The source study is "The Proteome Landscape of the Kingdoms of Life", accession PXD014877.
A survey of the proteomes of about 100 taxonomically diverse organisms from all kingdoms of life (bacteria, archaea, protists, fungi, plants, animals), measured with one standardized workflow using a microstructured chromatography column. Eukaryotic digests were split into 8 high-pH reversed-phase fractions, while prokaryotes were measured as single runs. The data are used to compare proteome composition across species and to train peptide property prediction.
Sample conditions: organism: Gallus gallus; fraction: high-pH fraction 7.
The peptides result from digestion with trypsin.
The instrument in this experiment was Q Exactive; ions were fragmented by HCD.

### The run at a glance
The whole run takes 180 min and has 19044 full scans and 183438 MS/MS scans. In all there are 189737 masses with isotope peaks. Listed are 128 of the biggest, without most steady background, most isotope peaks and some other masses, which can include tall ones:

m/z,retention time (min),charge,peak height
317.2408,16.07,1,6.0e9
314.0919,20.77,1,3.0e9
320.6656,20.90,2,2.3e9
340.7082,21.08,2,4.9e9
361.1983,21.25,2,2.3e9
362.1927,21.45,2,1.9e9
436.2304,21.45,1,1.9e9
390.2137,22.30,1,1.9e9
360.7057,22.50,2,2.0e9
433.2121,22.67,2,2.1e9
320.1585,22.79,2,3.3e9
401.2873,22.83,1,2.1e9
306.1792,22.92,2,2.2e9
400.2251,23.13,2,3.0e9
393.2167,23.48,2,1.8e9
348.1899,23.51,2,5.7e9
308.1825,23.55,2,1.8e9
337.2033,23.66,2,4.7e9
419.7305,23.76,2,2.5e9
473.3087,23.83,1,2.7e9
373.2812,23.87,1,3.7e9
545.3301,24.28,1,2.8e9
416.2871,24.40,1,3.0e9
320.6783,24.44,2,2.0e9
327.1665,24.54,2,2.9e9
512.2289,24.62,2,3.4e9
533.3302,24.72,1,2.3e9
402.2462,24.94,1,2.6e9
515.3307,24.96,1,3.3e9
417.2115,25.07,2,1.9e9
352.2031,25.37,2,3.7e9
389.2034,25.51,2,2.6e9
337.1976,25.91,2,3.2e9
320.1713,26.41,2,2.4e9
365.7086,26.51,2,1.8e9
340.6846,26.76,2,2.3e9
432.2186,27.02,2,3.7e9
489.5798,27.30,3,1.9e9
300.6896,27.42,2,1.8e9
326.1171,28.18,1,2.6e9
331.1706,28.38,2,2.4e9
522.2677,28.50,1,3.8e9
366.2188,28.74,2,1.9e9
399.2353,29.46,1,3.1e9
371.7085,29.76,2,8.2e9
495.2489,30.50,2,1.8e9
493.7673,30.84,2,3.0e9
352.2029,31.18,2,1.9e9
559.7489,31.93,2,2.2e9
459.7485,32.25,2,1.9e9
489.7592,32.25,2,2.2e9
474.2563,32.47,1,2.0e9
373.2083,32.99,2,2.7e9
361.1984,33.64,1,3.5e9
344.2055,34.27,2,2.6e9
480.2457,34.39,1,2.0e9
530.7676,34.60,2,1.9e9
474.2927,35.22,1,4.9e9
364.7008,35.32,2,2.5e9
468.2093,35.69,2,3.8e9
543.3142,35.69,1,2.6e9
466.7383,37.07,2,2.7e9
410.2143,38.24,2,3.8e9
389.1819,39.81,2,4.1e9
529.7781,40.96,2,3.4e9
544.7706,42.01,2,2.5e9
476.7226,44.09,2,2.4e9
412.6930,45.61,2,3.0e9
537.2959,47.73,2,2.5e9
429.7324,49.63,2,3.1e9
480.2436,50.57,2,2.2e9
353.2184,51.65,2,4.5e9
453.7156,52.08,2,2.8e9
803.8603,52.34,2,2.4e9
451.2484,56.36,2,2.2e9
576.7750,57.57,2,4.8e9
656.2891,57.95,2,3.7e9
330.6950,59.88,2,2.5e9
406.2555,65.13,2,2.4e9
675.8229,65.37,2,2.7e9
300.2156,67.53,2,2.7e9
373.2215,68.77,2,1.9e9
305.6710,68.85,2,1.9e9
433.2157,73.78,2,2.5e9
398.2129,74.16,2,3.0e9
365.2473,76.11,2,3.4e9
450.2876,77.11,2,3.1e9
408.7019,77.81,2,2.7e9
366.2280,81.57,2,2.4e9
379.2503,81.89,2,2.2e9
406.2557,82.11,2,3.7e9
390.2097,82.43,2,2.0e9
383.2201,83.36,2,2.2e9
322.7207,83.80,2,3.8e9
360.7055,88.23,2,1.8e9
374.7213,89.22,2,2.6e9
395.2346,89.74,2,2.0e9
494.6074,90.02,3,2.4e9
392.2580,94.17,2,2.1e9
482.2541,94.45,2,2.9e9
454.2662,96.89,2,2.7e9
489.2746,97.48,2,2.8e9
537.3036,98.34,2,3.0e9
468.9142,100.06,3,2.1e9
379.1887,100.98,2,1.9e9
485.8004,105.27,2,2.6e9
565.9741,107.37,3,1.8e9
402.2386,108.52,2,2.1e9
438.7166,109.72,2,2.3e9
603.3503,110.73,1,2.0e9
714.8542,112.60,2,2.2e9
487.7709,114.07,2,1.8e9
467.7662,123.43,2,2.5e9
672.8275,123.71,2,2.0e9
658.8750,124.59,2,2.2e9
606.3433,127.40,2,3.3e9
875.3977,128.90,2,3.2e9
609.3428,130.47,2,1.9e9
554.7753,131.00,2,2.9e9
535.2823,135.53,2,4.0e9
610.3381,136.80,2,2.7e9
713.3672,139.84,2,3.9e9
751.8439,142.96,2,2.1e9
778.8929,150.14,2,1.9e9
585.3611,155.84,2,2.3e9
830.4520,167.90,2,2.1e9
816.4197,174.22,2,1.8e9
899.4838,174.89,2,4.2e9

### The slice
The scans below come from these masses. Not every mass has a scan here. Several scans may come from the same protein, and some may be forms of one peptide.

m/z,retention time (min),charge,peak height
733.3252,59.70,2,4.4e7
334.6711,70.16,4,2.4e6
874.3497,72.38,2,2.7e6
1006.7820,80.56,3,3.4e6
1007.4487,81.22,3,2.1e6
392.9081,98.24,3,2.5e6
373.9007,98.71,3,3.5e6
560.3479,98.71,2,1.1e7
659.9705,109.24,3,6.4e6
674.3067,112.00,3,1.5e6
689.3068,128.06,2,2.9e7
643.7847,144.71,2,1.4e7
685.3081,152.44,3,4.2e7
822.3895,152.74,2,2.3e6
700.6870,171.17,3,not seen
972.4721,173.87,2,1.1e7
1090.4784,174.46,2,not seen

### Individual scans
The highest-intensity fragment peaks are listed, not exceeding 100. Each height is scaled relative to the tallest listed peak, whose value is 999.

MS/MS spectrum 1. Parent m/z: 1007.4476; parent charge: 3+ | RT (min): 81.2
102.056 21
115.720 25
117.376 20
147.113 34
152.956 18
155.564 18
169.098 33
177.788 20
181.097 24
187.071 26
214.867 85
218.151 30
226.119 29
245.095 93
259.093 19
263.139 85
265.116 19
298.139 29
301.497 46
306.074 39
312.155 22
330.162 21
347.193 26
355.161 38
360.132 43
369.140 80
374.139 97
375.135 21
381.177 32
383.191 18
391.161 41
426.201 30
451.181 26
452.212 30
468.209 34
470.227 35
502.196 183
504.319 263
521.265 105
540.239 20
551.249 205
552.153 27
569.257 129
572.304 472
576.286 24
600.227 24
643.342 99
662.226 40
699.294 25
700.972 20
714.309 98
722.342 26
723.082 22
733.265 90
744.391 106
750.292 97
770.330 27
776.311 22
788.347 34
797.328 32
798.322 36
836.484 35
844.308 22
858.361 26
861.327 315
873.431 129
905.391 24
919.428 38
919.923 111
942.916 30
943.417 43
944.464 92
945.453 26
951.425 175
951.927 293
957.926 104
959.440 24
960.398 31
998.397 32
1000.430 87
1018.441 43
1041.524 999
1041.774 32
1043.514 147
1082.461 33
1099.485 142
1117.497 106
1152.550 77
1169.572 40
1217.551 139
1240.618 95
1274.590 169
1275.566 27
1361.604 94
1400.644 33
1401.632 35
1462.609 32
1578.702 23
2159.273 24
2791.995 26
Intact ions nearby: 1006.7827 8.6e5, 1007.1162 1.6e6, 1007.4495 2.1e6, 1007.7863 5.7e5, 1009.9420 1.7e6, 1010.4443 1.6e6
Possible identities:
1. ELSASANDTEVPM[Oxidation]EQC[Carbamidomethyl]AQPAETAPQEAK at M+2 [very strong]
Annotated peaks:
ion	m/z
y1	147.113
y2	218.151
y3	347.193
y5	572.304
y6	643.342
y7	744.391
y8	873.431
y9	944.464
y10	1041.524
y10 2+	521.265
y11	1169.572
y12	1240.618
y13	1400.644
y17 2+	951.425
b3	330.162
b8	788.347
b10	1018.441
b11	1117.497
b13	1361.604
y11-NH3	1152.550
y11-H2O 2+	576.286
y17-CH4SO 2+	919.428
y17-NH3 2+	942.916
b3-H2O	312.155
b4-H2O	383.191
b5-H2O	470.227
b8-H2O	770.330
b10-H2O	1000.430
b11-H2O	1099.485
a1	102.056
int. PA	169.098
int. QP	226.119
int. PM[Oxidation]	245.095
int. PAE	298.139
int. PQE	355.161
int. QC[Carbamidomethyl]A	360.132
int. PM[Oxidation]E	374.139
int. QPAE	426.201
int. PM[Oxidation]EQ	502.196
int. PM[Oxidation]EQC[Carbamidomethyl]	662.226
int. PM[Oxidation]EQC[Carbamidomethyl]A	733.265
y17-CH4SO 2+ 13C	919.923
y17-NH3 2+ 13C	943.417
y17 2+ 13C	951.927

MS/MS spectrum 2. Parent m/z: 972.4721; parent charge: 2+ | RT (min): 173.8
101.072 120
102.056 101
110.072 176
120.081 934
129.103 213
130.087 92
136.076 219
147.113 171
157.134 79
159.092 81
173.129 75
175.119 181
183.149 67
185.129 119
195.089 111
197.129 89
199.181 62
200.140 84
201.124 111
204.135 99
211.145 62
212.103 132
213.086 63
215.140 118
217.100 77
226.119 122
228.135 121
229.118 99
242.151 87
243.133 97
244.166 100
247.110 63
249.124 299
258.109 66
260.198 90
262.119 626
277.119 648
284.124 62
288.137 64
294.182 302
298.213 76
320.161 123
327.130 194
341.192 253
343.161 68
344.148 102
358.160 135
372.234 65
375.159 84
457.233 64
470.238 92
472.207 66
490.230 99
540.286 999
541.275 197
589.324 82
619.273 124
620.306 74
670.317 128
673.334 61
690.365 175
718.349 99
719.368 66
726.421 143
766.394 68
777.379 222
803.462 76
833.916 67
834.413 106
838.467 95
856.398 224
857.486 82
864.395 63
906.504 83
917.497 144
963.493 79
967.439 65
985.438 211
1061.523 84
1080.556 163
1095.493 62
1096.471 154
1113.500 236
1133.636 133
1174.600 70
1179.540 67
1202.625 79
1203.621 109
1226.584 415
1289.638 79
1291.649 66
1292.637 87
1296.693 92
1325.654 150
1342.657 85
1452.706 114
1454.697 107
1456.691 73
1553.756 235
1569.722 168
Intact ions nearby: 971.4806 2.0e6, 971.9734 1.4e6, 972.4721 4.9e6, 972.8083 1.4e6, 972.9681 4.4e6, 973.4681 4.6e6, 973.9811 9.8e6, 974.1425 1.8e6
Possible identities:
1. FELPNDFYNLTAEEIK at M+1 [very strong]
Annotated peaks:
ion	m/z
y1	147.113
y2	260.198
y5	589.324
y6	690.365
y7	803.462
y8	917.497
y9	1080.556
y11	1342.657
y12	1456.691
y13	1553.756
y13 2+	777.379
y14 2+	833.916
b2	277.119
y1-H2O	129.103
y1-NH3	130.087
y6-NH3	673.334
a2	249.124
int. PND	327.130
immonium E	102.056
immonium F	120.081
immonium Y	136.076
y14 2+ 13C	834.413

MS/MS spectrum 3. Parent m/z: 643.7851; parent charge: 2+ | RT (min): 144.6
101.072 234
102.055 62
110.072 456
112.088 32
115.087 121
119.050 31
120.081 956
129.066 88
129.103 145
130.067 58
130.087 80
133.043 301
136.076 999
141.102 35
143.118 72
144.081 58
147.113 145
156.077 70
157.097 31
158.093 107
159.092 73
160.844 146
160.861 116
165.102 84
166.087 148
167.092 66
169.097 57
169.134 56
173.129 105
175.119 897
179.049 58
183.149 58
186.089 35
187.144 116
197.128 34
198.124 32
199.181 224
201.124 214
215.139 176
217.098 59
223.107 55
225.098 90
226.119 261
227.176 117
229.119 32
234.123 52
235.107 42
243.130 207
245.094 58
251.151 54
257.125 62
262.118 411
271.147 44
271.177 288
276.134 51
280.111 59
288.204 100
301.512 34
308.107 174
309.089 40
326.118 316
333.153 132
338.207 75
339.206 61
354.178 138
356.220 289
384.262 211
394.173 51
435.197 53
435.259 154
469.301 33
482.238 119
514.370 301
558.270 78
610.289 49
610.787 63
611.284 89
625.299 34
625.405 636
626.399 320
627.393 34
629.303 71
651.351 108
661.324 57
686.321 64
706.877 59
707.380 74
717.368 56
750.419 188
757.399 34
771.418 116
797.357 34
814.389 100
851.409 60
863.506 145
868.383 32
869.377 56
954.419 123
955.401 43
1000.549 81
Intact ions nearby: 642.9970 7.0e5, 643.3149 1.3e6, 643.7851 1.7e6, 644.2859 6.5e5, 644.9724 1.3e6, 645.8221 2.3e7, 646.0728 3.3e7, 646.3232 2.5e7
Possible identities:
1. FNAPGAQQFC[Carbamidomethyl]F [strong]
Annotated peaks:
ion	m/z
y1	166.087
y2	326.118
y8	954.419
b2	262.118
b3	333.153
b6	558.270
b7	686.321
b8	814.389
y2-H2O	308.107
b2-NH3	245.094
b8-NH3	797.357
a2	234.123
immonium Q	101.072
immonium F	120.081
immonium C(cam)	133.043

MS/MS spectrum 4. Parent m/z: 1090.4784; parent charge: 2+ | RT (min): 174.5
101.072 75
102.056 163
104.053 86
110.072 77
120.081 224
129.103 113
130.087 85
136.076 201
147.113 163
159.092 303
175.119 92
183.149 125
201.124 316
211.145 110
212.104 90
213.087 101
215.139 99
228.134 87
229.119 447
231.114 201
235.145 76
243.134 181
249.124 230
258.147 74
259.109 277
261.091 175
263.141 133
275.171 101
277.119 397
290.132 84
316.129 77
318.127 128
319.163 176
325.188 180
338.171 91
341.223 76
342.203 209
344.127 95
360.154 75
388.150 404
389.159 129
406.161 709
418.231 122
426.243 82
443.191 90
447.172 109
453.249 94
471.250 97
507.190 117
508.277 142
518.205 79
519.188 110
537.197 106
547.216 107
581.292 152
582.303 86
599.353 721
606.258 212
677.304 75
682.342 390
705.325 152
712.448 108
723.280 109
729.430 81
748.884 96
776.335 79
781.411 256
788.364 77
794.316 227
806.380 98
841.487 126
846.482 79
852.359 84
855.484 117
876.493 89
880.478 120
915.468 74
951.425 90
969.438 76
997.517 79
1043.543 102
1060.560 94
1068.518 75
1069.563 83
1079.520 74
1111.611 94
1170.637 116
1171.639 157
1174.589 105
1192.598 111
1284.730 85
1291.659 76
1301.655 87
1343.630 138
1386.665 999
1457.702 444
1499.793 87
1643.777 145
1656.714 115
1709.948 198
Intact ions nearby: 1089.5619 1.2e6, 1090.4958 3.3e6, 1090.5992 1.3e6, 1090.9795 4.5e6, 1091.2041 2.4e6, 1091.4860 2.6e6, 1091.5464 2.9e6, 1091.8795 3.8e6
Possible identities:
1. EFEMWAPDMYVVTYVGDK [strong]
Annotated peaks:
ion	m/z
y1	147.113
y3	319.163
y4	418.231
y5	581.292
y6	682.342
y7	781.411
y8	880.478
y9	1043.543
y10	1174.589
y12	1386.665
y13	1457.702
y14	1643.777
b2	277.119
b3	406.161
b4	537.197
b5	723.280
b6	794.316
y1-H2O	129.103
y1-NH3	130.087
b2-H2O	259.109
b3-H2O	388.150
b4-H2O	519.188
a1	102.056
a2	249.124
int. VT	201.124
int. PD	213.087
int. YV-CO	235.145
int. EM	261.091
int. YV	263.141
int. MW-CO	290.132
int. MW	318.127
int. PDM	344.127
int. EMW	447.172
int. PDMY	507.190
int. EMWA	518.205
int. PDMYV	606.258
int. PDMYVV	705.325
immonium M	104.053
immonium F	120.081
immonium Y	136.076
immonium W	159.092

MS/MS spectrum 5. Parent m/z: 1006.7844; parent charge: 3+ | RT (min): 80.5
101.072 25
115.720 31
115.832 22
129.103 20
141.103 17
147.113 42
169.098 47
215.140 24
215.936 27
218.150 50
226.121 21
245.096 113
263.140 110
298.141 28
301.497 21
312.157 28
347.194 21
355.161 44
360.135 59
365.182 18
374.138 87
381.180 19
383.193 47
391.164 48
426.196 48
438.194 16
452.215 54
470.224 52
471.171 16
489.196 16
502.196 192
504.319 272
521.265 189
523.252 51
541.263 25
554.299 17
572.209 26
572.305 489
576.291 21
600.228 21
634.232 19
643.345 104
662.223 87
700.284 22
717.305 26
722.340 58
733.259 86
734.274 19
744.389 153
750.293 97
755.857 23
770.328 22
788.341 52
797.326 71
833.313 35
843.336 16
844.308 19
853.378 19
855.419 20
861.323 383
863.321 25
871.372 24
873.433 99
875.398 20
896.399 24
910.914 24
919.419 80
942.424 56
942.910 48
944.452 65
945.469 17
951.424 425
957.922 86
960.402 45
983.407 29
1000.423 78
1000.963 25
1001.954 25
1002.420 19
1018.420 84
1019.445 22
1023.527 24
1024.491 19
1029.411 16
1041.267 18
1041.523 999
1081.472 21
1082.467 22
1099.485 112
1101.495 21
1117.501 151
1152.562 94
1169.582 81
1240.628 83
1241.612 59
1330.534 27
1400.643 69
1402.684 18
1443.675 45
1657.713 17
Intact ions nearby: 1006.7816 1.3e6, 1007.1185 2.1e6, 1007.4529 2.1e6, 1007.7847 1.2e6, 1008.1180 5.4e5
Possible identities:
1. ELSASANDTEVPM[Oxidation]EQC[Carbamidomethyl]AQPAETAPQEAK [very strong]
Annotated peaks:
ion	m/z
y1	147.113
y2	218.150
y3	347.194
y5	572.305
y6	643.345
y7	744.389
y8	873.433
y10	1041.523
y10 2+	521.265
y11	1169.582
y12	1240.628
y13	1400.643
y17 2+	951.424
y18 2+	1000.963
b8	788.341
b11	1117.501
y1-H2O	129.103
y5-H2O	554.299
y8-H2O	855.419
y10-NH3	1024.491
y11-NH3	1152.562
y11-H2O 2+	576.291
y14-H2O 2+	755.857
y17-CH4SO 2+	919.419
y17-H2O 2+	942.424
y17-NH3 2+	942.910
b3-H2O	312.157
b4-H2O	383.193
b5-H2O	470.224
b6-H2O	541.263
b8-H2O	770.328
b9-H2O	871.372
b10-H2O	1000.423
b11-H2O	1099.485
a2	215.140
int. PA-CO	141.103
int. PA	169.098
int. PM[Oxidation]	245.096
int. PAE	298.141
int. PQE	355.161
int. QC[Carbamidomethyl]A	360.135
int. PM[Oxidation]E	374.138
int. QPAE	426.196
int. PM[Oxidation]EQ	502.196
int. PM[Oxidation]EQC[Carbamidomethyl]	662.223
immonium Q	101.072

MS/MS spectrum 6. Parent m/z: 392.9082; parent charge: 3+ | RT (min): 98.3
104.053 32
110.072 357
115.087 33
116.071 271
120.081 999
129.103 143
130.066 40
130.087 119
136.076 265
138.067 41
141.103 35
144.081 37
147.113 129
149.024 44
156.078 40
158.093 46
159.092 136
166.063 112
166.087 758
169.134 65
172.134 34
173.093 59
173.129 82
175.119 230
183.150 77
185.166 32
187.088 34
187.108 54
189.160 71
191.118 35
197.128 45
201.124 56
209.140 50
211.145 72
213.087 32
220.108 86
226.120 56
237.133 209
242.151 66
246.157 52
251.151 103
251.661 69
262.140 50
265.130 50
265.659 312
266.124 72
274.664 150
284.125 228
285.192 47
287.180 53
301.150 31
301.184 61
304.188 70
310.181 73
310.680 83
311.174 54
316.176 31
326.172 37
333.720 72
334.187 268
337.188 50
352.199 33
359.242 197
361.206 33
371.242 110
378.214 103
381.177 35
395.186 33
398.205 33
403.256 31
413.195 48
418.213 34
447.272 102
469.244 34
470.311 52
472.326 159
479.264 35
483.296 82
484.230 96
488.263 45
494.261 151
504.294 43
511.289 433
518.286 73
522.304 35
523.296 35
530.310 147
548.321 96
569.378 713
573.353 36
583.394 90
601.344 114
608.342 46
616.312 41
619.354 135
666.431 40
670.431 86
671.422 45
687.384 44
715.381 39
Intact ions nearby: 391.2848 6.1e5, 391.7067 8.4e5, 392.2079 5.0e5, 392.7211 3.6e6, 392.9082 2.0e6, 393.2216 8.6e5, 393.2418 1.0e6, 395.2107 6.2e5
Possible identities:
1. DK[Carbamidomethyl]PLPPLLAR [moderate]
2. [Carbamidomethyl]-DKPLPPLLAR [very weak]
These differ only in where the modification sits.
Annotated peaks (first sequence):
ion	m/z
y1	175.119
y2	246.157
y3	359.242
y4	472.326
y5	569.378
y5 2+	285.192
y6	666.431
y6 2+	333.720
b2	301.150
b3	398.205
b4	511.289
b5	608.342
y1-NH3	158.093
b2-NH3	284.125
b3-NH3	381.177
b4-NH3	494.261
b6-H2O	687.384
a4	483.296

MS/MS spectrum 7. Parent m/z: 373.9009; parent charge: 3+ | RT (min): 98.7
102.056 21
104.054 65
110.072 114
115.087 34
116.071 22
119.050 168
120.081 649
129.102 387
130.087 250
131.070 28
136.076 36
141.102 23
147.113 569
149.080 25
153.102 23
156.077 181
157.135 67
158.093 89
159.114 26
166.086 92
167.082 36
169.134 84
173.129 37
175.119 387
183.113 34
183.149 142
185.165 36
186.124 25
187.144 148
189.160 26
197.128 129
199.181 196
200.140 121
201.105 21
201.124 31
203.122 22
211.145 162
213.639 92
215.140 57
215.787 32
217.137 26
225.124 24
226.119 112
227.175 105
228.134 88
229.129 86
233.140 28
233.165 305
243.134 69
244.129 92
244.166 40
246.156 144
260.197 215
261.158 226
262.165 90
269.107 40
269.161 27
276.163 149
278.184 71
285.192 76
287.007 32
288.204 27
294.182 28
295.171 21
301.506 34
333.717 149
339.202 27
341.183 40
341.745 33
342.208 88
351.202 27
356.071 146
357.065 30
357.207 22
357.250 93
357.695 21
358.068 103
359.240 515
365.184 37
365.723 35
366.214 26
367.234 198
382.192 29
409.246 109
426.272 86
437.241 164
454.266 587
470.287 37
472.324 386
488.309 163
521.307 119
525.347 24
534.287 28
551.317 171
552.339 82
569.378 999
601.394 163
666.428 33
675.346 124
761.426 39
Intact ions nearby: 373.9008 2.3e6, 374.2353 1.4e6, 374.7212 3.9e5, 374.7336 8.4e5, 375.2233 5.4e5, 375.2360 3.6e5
Possible identities:
1. DKPLPPLLAR [very strong]
Annotated peaks:
ion	m/z
y1	175.119
y2	246.156
y3	359.240
y4	472.324
y5	569.378
y5 2+	285.192
y6	666.428
y6 2+	333.717
b2	244.129
b3	341.183
b4	454.266
b5	551.317
b5 2+	276.163
y1-NH3	158.093
y2-NH3	229.129
b2-H2O	226.119
b4-NH3	437.241
b5-NH3	534.287
a4	426.272

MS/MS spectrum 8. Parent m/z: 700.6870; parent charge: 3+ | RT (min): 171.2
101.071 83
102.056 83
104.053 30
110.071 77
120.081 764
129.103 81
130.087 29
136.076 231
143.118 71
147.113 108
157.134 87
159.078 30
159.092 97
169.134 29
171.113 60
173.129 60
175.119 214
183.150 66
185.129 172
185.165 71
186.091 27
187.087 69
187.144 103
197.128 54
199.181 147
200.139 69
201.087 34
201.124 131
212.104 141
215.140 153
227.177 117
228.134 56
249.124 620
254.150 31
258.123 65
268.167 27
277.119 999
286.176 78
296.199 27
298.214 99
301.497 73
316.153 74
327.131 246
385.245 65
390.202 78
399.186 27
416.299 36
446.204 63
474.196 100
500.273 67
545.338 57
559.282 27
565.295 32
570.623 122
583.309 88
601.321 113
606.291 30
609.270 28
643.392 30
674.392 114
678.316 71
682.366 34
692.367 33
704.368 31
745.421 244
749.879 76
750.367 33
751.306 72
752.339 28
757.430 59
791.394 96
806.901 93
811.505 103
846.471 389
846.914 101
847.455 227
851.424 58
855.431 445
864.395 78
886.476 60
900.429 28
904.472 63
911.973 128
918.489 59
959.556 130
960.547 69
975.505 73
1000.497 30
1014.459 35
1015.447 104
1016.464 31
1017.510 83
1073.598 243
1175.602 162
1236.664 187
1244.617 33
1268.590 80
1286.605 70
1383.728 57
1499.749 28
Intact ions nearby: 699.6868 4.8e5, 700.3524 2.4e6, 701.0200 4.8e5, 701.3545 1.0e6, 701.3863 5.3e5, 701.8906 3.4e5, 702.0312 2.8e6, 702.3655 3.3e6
Possible identities:
1. FELPNDFYNLTAEEIKR at M+1 [very strong]
Annotated peaks:
ion	m/z
y1	175.119
y3	416.299
y4	545.338
y5	674.392
y6	745.421
y7	846.471
y8	959.556
y9	1073.598
y10	1236.664
y11	1383.728
y11 2+	692.367
y12 2+	749.879
y13 2+	806.901
y14 2+	855.431
y14 3+	570.623
y15 2+	911.973
b2	277.119
b3	390.202
y3-NH3 2+	200.139
y14-NH3 2+	846.914
a2	249.124
int. LT-CO	187.144
int. LT-H2O	197.128
int. AE	201.087
int. PN	212.104
int. LT	215.140
int. NL	228.134
int. LTA-H2O	268.167
int. LTA	286.176
int. PND	327.131
int. PNDF	474.196
int. EEIK	500.273
int. PNDFYN	751.306
immonium E	102.056
immonium F	120.081
immonium Y	136.076

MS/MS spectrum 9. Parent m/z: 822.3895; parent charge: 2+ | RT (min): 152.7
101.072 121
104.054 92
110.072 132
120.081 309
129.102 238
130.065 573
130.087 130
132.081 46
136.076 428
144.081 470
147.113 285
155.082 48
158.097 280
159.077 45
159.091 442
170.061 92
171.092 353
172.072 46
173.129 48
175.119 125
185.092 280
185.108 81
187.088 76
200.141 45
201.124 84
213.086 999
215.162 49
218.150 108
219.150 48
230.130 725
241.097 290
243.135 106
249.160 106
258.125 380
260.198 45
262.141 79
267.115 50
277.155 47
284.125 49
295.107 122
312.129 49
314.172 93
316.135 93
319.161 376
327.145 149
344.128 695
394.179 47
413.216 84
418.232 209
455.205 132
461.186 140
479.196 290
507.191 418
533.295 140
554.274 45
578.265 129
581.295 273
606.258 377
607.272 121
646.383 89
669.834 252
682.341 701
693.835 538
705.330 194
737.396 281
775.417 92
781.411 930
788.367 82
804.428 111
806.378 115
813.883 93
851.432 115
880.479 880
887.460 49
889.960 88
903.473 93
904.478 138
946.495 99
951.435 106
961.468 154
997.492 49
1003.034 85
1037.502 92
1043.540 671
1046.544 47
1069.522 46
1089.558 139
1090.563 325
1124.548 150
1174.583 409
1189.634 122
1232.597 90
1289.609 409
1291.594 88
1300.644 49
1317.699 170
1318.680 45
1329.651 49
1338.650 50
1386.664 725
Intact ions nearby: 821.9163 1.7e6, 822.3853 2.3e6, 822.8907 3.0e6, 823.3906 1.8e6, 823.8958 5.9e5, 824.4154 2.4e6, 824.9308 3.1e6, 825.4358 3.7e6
Relative to scan 4, this peptide measures about 536.18 Da lighter. Shared peaks include that scan's y4, y5, y6, y7, y8, y9, y10 and y12.
Possible identities:
1. WAPDMYVVTYVGDK [very strong]
Annotated peaks:
ion	m/z
y1	147.113
y2	262.141
y3	319.161
y4	418.232
y5	581.295
y6	682.341
y7	781.411
y8	880.479
y9	1043.540
y10	1174.583
y11	1289.609
y12	1386.664
y12 2+	693.835
b2	258.125
y1-H2O	129.102
y1-NH3	130.087
a2	230.130
parent-NH3 2+	813.883
int. VT-CO	173.129
int. PD-CO	185.092
int. VT	201.124
int. PD	213.086
int. APD	284.125
int. PDM	344.128
int. MYV	394.179
int. PDMY	507.191
int. PDMYV	606.258
int. PDMYVV	705.330
immonium M	104.054
immonium Y	136.076
immonium W	159.091

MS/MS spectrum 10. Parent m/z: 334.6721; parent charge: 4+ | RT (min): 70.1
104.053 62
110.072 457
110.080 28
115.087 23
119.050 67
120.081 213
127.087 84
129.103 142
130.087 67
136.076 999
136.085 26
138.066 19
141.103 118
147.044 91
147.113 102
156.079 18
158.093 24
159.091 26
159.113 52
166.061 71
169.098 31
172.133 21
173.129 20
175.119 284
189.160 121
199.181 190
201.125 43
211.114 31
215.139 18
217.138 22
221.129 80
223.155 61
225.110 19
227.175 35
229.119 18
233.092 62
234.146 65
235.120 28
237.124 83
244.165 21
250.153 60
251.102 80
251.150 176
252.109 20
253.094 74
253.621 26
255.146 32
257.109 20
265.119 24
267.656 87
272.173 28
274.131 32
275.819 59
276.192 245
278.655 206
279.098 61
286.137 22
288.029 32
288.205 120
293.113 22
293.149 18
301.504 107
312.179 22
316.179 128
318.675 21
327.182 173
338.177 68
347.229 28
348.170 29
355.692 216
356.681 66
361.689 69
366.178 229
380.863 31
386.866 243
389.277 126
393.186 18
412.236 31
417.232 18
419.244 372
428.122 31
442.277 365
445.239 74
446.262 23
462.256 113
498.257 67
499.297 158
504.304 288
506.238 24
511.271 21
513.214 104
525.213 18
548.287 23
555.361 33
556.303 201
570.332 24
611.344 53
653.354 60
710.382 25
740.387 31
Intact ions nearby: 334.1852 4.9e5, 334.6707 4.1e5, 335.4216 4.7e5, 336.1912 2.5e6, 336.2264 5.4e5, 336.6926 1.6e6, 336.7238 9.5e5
Possible identities:
1. LHDM[Oxidation]LGPHMLR [very strong]
Annotated peaks:
ion	m/z
y1	175.119
y2	288.205
y3	419.244
y4	556.303
y4 2+	278.655
y5	653.354
y5 2+	327.182
y6	710.382
y6 2+	355.692
y7 2+	412.236
b2	251.150
b3	366.178
b4	513.214
b4 2+	257.109
y1-NH3	158.093
b3-H2O	348.170
a2	223.155
parent-CH4SO 4+	318.675
immonium M	104.053
immonium H	110.072

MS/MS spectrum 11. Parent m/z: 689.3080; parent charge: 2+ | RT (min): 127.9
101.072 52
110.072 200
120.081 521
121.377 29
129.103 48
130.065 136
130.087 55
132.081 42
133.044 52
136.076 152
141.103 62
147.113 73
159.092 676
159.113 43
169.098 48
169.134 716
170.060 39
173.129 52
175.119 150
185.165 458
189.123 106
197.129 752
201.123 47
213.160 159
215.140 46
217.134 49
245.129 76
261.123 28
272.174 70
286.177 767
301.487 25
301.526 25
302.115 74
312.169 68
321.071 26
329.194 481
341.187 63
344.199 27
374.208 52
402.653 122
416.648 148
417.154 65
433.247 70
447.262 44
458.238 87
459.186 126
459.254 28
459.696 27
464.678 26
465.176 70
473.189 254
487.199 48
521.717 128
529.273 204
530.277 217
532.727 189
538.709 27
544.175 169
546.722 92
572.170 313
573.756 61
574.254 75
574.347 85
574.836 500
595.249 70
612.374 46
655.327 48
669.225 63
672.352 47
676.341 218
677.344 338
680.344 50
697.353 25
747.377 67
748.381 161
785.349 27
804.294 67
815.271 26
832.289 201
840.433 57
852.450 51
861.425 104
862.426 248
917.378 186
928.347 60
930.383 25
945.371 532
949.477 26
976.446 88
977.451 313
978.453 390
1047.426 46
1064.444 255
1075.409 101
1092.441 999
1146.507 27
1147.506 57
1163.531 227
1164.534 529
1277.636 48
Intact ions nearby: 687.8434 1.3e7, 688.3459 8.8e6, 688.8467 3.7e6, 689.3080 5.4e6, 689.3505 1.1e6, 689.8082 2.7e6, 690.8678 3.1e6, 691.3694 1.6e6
Possible identities:
1. C[Carbamidomethyl]C[Carbamidomethyl]NHPYLFPVA [very strong]
Annotated peaks:
ion	m/z
y2	189.123
y3	286.177
y4	433.247
y9 2+	529.273
b2	321.071
b4	572.170
b5	669.225
b6	832.289
b6 2+	416.648
b7	945.371
b7 2+	473.189
b8	1092.441
b8 2+	546.722
b9 2+	595.249
b7-NH3	928.347
b7-NH3 2+	464.678
b8-NH3	1075.409
a1	133.044
a4	544.175
a6	804.294
a7	917.378
a8	1064.444
int. FPV	344.199
int. PYL	374.208
immonium H	110.072
immonium F	120.081
immonium Y	136.076

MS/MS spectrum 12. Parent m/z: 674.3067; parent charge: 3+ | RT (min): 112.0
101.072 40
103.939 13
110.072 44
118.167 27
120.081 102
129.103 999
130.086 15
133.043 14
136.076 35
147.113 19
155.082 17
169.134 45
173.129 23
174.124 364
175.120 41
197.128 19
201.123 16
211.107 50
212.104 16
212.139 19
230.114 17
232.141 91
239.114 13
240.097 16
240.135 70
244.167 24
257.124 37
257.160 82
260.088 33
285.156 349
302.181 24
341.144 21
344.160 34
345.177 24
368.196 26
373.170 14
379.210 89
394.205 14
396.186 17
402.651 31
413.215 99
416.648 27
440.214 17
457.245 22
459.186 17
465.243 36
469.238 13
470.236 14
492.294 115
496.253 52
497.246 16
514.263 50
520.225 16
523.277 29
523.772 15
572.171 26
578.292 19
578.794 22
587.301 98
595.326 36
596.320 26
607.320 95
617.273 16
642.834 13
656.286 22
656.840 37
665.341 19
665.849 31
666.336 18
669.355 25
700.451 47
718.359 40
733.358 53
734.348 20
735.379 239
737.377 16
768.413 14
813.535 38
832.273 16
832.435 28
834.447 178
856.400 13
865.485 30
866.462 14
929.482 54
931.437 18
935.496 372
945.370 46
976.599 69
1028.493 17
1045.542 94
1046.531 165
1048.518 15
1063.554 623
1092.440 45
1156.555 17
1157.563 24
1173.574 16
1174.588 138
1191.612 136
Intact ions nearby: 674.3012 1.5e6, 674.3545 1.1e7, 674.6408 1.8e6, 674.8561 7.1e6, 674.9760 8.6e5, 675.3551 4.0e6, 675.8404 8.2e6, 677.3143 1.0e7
Compared with scan 11, the neutral mass is about 643.30 Da heavier. The peaks in common include scan 11's b4, b6 2+, b7 and b8. Shifted by that mass: scan 11's y2 to 832.435 (y8 here), y3 to 929.482 (y9 here).
Possible identities:
1. C[Carbamidomethyl]C[Carbamidomethyl]NHPYLFPVAAMESPK [weak]
2. C[Carbamidomethyl]C[Carbamidomethyl]NHPYLFPVAAM[Oxidation]EAPK [very weak]
Another sequence also explains some of the peaks.
Annotated peaks (first sequence):
ion	m/z
y1	147.113
y2	244.167
y7	733.358
y8	832.435
y9	929.482
y9 2+	465.243
y11 2+	595.326
b4	572.171
b6 2+	416.648
b7	945.370
b8	1092.440
y1-H2O	129.103
y1-NH3	130.086
a1	133.043
immonium H	110.072
immonium F	120.081
immonium Y	136.076

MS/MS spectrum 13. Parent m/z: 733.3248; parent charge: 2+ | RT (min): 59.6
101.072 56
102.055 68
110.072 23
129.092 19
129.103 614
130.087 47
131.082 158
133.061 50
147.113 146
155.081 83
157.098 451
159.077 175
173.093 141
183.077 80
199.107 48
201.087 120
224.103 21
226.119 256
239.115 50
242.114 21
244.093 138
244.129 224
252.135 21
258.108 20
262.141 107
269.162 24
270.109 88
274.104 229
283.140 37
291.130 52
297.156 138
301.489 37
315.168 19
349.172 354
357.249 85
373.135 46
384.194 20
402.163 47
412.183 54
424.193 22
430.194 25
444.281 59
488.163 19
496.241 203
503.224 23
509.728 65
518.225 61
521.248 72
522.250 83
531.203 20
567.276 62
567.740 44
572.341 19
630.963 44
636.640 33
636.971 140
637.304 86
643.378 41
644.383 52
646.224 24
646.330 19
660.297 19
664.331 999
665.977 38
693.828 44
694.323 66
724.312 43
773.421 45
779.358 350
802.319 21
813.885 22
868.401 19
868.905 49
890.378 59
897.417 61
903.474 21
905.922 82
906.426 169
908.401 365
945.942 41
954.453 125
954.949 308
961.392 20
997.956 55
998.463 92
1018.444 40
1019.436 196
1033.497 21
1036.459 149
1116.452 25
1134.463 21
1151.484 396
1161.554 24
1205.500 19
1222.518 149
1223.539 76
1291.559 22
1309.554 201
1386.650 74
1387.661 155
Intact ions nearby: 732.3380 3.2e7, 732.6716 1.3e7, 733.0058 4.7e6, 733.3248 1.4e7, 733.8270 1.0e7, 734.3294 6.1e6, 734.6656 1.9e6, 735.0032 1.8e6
Possible identities:
1. GVSADQEDPAFSDK [very strong]
Annotated peaks:
ion	m/z
y1	147.113
y2	262.141
y3	349.172
y4	496.241
y5	567.276
y6	664.331
y7	779.358
y8	908.401
y9	1036.459
y10	1151.484
y11	1222.518
y12	1309.554
b2	157.098
b3	244.129
b4	315.168
b5	430.194
b8	802.319
y1-NH3	130.087
y9-H2O	1018.444
y9-NH3	1019.436
y9-H2O 2+	509.728
y10-NH3	1134.463
y10-NH3 2+	567.740
y11-NH3	1205.500
b3-H2O	226.119
b4-H2O	297.156
b5-H2O	412.183
a2	129.103
int. SA-CO	131.082
int. SA	159.077
int. DQ	244.093
int. QE	258.108
int. SAD	274.104
int. DQE	373.135
int. SADQ	402.163
int. DQED	488.163
int. PAFSD	518.225
immonium Q	101.072
immonium E	102.055

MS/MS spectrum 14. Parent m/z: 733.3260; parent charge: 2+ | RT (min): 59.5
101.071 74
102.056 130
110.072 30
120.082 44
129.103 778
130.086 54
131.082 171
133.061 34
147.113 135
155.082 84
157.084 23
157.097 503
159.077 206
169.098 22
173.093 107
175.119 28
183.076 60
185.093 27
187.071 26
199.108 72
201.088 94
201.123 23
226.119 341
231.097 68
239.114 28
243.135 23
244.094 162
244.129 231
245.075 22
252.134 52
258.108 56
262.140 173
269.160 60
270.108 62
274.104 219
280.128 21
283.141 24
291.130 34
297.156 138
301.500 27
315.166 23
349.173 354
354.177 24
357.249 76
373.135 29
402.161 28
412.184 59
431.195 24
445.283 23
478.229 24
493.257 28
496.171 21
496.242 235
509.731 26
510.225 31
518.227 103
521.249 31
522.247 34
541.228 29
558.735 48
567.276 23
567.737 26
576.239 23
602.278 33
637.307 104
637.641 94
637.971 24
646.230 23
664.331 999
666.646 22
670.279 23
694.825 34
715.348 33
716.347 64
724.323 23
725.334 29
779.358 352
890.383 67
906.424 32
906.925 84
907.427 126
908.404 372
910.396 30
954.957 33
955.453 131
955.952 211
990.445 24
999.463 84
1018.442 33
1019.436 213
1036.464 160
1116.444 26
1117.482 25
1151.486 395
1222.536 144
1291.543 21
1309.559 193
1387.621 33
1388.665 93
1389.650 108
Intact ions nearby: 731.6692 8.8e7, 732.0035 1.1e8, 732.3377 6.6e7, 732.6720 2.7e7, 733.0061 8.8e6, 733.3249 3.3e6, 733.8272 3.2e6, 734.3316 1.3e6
The same precursor as scan 13 and at about the same time. Recurring here: that scan's y5, y6, y7, y8, y9, y10, y11 and y12.
Possible identities:
1. GVSADQEDPAFSDK [very strong]
Annotated peaks:
ion	m/z
y1	147.113
y2	262.140
y3	349.173
y4	496.242
y5	567.276
y6	664.331
y7	779.358
y8	908.404
y9	1036.464
y10	1151.486
y11	1222.536
y12	1309.559
b2	157.097
b3	244.129
b4	315.166
b11	1117.482
y1-NH3	130.086
y4-H2O	478.229
y8-H2O	890.383
y9-H2O	1018.442
y9-NH3	1019.436
y9-H2O 2+	509.731
y9-NH3 2+	510.225
y10-NH3 2+	567.737
y12-H2O	1291.543
b3-H2O	226.119
b4-H2O	297.156
b5-H2O	412.184
b6-NH3	541.228
a2	129.103
parent-H2O 2+	724.323
int. SA-CO	131.082
int. SA	159.077
int. PA	169.098
int. AD	187.071
int. DQ	244.094
int. ED	245.075
int. QE	258.108
int. SAD	274.104
int. DQE	373.135
int. SADQ	402.161
int. DPAF	431.195
int. PAFSD	518.227
immonium Q	101.071
immonium E	102.056
immonium F	120.082

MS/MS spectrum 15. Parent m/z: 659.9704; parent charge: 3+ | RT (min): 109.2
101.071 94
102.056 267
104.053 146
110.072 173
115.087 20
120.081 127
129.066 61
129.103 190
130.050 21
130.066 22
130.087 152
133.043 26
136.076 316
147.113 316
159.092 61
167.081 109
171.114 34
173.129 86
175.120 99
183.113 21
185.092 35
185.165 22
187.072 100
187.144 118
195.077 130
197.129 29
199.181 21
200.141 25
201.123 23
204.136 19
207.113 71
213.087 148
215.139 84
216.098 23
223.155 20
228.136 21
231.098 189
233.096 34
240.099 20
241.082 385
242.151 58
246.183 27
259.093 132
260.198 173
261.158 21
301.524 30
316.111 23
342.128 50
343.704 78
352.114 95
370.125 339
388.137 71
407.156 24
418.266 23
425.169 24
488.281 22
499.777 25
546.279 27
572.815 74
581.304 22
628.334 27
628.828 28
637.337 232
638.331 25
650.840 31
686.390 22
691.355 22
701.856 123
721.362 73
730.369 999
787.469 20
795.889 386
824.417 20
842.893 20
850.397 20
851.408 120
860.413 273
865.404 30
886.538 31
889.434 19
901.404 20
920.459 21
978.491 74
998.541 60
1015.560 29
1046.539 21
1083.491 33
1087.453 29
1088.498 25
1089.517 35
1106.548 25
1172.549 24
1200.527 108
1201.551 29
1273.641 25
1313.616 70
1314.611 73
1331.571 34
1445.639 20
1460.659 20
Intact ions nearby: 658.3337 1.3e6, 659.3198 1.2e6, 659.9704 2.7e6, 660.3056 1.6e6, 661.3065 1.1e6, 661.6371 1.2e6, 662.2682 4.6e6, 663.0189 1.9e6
Possible identities:
1. EEEMGEEEEVEREIIK [very strong]
Annotated peaks:
ion	m/z
y1	147.113
y2	260.198
y3 2+	187.144
y6	787.469
y7	886.538
y9 2+	572.815
y10 2+	637.337
y11 2+	701.856
y12 2+	730.369
y13 2+	795.889
y14 2+	860.413
b2	259.093
b3	388.137
y1-H2O	129.103
y1-NH3	130.087
y8-NH3 2+	499.777
y10-H2O 2+	628.334
y10-NH3 2+	628.828
y12-H2O 2+	721.362
y14-H2O 2+	851.408
b2-H2O	241.082
b3-H2O	370.125
a1	102.056
a2	231.098
int. GE	187.072
immonium M	104.053

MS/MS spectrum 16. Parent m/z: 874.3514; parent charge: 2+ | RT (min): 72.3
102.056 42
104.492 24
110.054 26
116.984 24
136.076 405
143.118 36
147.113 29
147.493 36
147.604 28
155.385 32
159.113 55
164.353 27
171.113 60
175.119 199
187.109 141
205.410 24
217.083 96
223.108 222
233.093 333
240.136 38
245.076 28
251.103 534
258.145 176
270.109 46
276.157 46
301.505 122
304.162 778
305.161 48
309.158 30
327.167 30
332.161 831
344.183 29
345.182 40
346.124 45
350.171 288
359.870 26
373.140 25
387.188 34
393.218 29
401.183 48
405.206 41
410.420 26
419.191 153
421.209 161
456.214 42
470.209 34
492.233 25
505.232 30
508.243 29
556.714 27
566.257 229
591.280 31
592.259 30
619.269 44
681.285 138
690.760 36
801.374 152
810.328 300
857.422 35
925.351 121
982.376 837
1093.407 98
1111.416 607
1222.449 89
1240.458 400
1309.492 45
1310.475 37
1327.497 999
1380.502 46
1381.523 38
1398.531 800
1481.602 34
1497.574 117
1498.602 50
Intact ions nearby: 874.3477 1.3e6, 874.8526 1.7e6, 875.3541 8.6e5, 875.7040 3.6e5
Possible identities:
1. YSVASEEGDEDFDER [very strong]
Annotated peaks:
ion	m/z
y1	175.119
y2	304.162
y3	419.191
y4	566.257
y5	681.285
y6	810.328
y7	925.351
y8	982.376
y9	1111.416
y10	1240.458
y11	1327.497
y12	1398.531
b2	251.103
b3	350.171
b4	421.209
b5	508.243
y9-H2O	1093.407
y10-H2O	1222.449
y11-H2O	1309.492
y11-NH3	1310.475
y12-H2O 2+	690.760
b2-H2O	233.093
b3-H2O	332.161
b6-H2O	619.269
a2	223.108
int. VA-CO	143.118
int. SV-CO	159.113
int. VA	171.113
int. SV	187.109
int. SE	217.083
int. SVA-H2O	240.136
int. DE	245.076
int. SVA	258.145
int. SEE	346.124
int. VASE	387.188
immonium E	102.056
immonium Y	136.076

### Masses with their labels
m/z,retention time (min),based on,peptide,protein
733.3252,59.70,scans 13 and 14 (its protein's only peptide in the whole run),GVSADQEDPAFSDK,UBXN6 (rests on one peptide)
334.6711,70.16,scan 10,LHDM[Oxidation]LGPHMLR,CHD4
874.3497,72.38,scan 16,YSVASEEGDEDFDER,CHD4
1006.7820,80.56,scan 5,ELSASANDTEVPM[Oxidation]EQC[Carbamidomethyl]AQPAETAPQEAK,CHD4
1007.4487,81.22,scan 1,ELSASANDTEVPM[Oxidation]EQC[Carbamidomethyl]AQPAETAPQEAK at M+2,CHD4
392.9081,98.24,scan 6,DK[Carbamidomethyl]PLPPLLAR (uncertain),"CHD4 (or a close relative), if the peptide is right"
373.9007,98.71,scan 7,DKPLPPLLAR,CHD4 (or a close relative)
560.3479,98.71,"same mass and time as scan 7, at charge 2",DKPLPPLLAR,CHD4 (or a close relative)
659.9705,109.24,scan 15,EEEMGEEEEVEREIIK,CHD4
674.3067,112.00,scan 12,C[Carbamidomethyl]C[Carbamidomethyl]NHPYLFPVAAMESPK (uncertain),-
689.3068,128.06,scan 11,C[Carbamidomethyl]C[Carbamidomethyl]NHPYLFPVA,CHD4 (or a close relative)
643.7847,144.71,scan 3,FNAPGAQQFC[Carbamidomethyl]F,CHD4 (or a close relative)
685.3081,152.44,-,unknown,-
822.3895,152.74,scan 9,WAPDMYVVTYVGDK,CHD4
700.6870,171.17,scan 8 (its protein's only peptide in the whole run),FELPNDFYNLTAEEIKR at M+1,UBXN6 (rests on one peptide)
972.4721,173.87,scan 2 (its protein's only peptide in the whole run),FELPNDFYNLTAEEIK at M+1,UBXN6 (rests on one peptide)
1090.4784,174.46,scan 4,EFEMWAPDMYVVTYVGDK,CHD4

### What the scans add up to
- Scans 1, 3, 4, 5, 7, 9, 10, 11, 15 and 16: 9 peptides of Chromodomain-helicase-DNA-binding protein 4 (CHD4, A0A8V0ZGB8). These scans cover residues 787-804, 940-950, 1012-1022, 1106-1116, 1282-1297, 1359-1373, 1390-1399 and 1577-1604 of its 1916 residues. 3 of the peptides could also come from a close relative. Scan 6 may belong here too.
- Scans 2, 8, 13 and 14: 3 peptides of UBX domain-containing protein 6 (UBXN6, A0A8V1AAH8). These scans cover residues 101-114 and 290-306 of its 445 residues.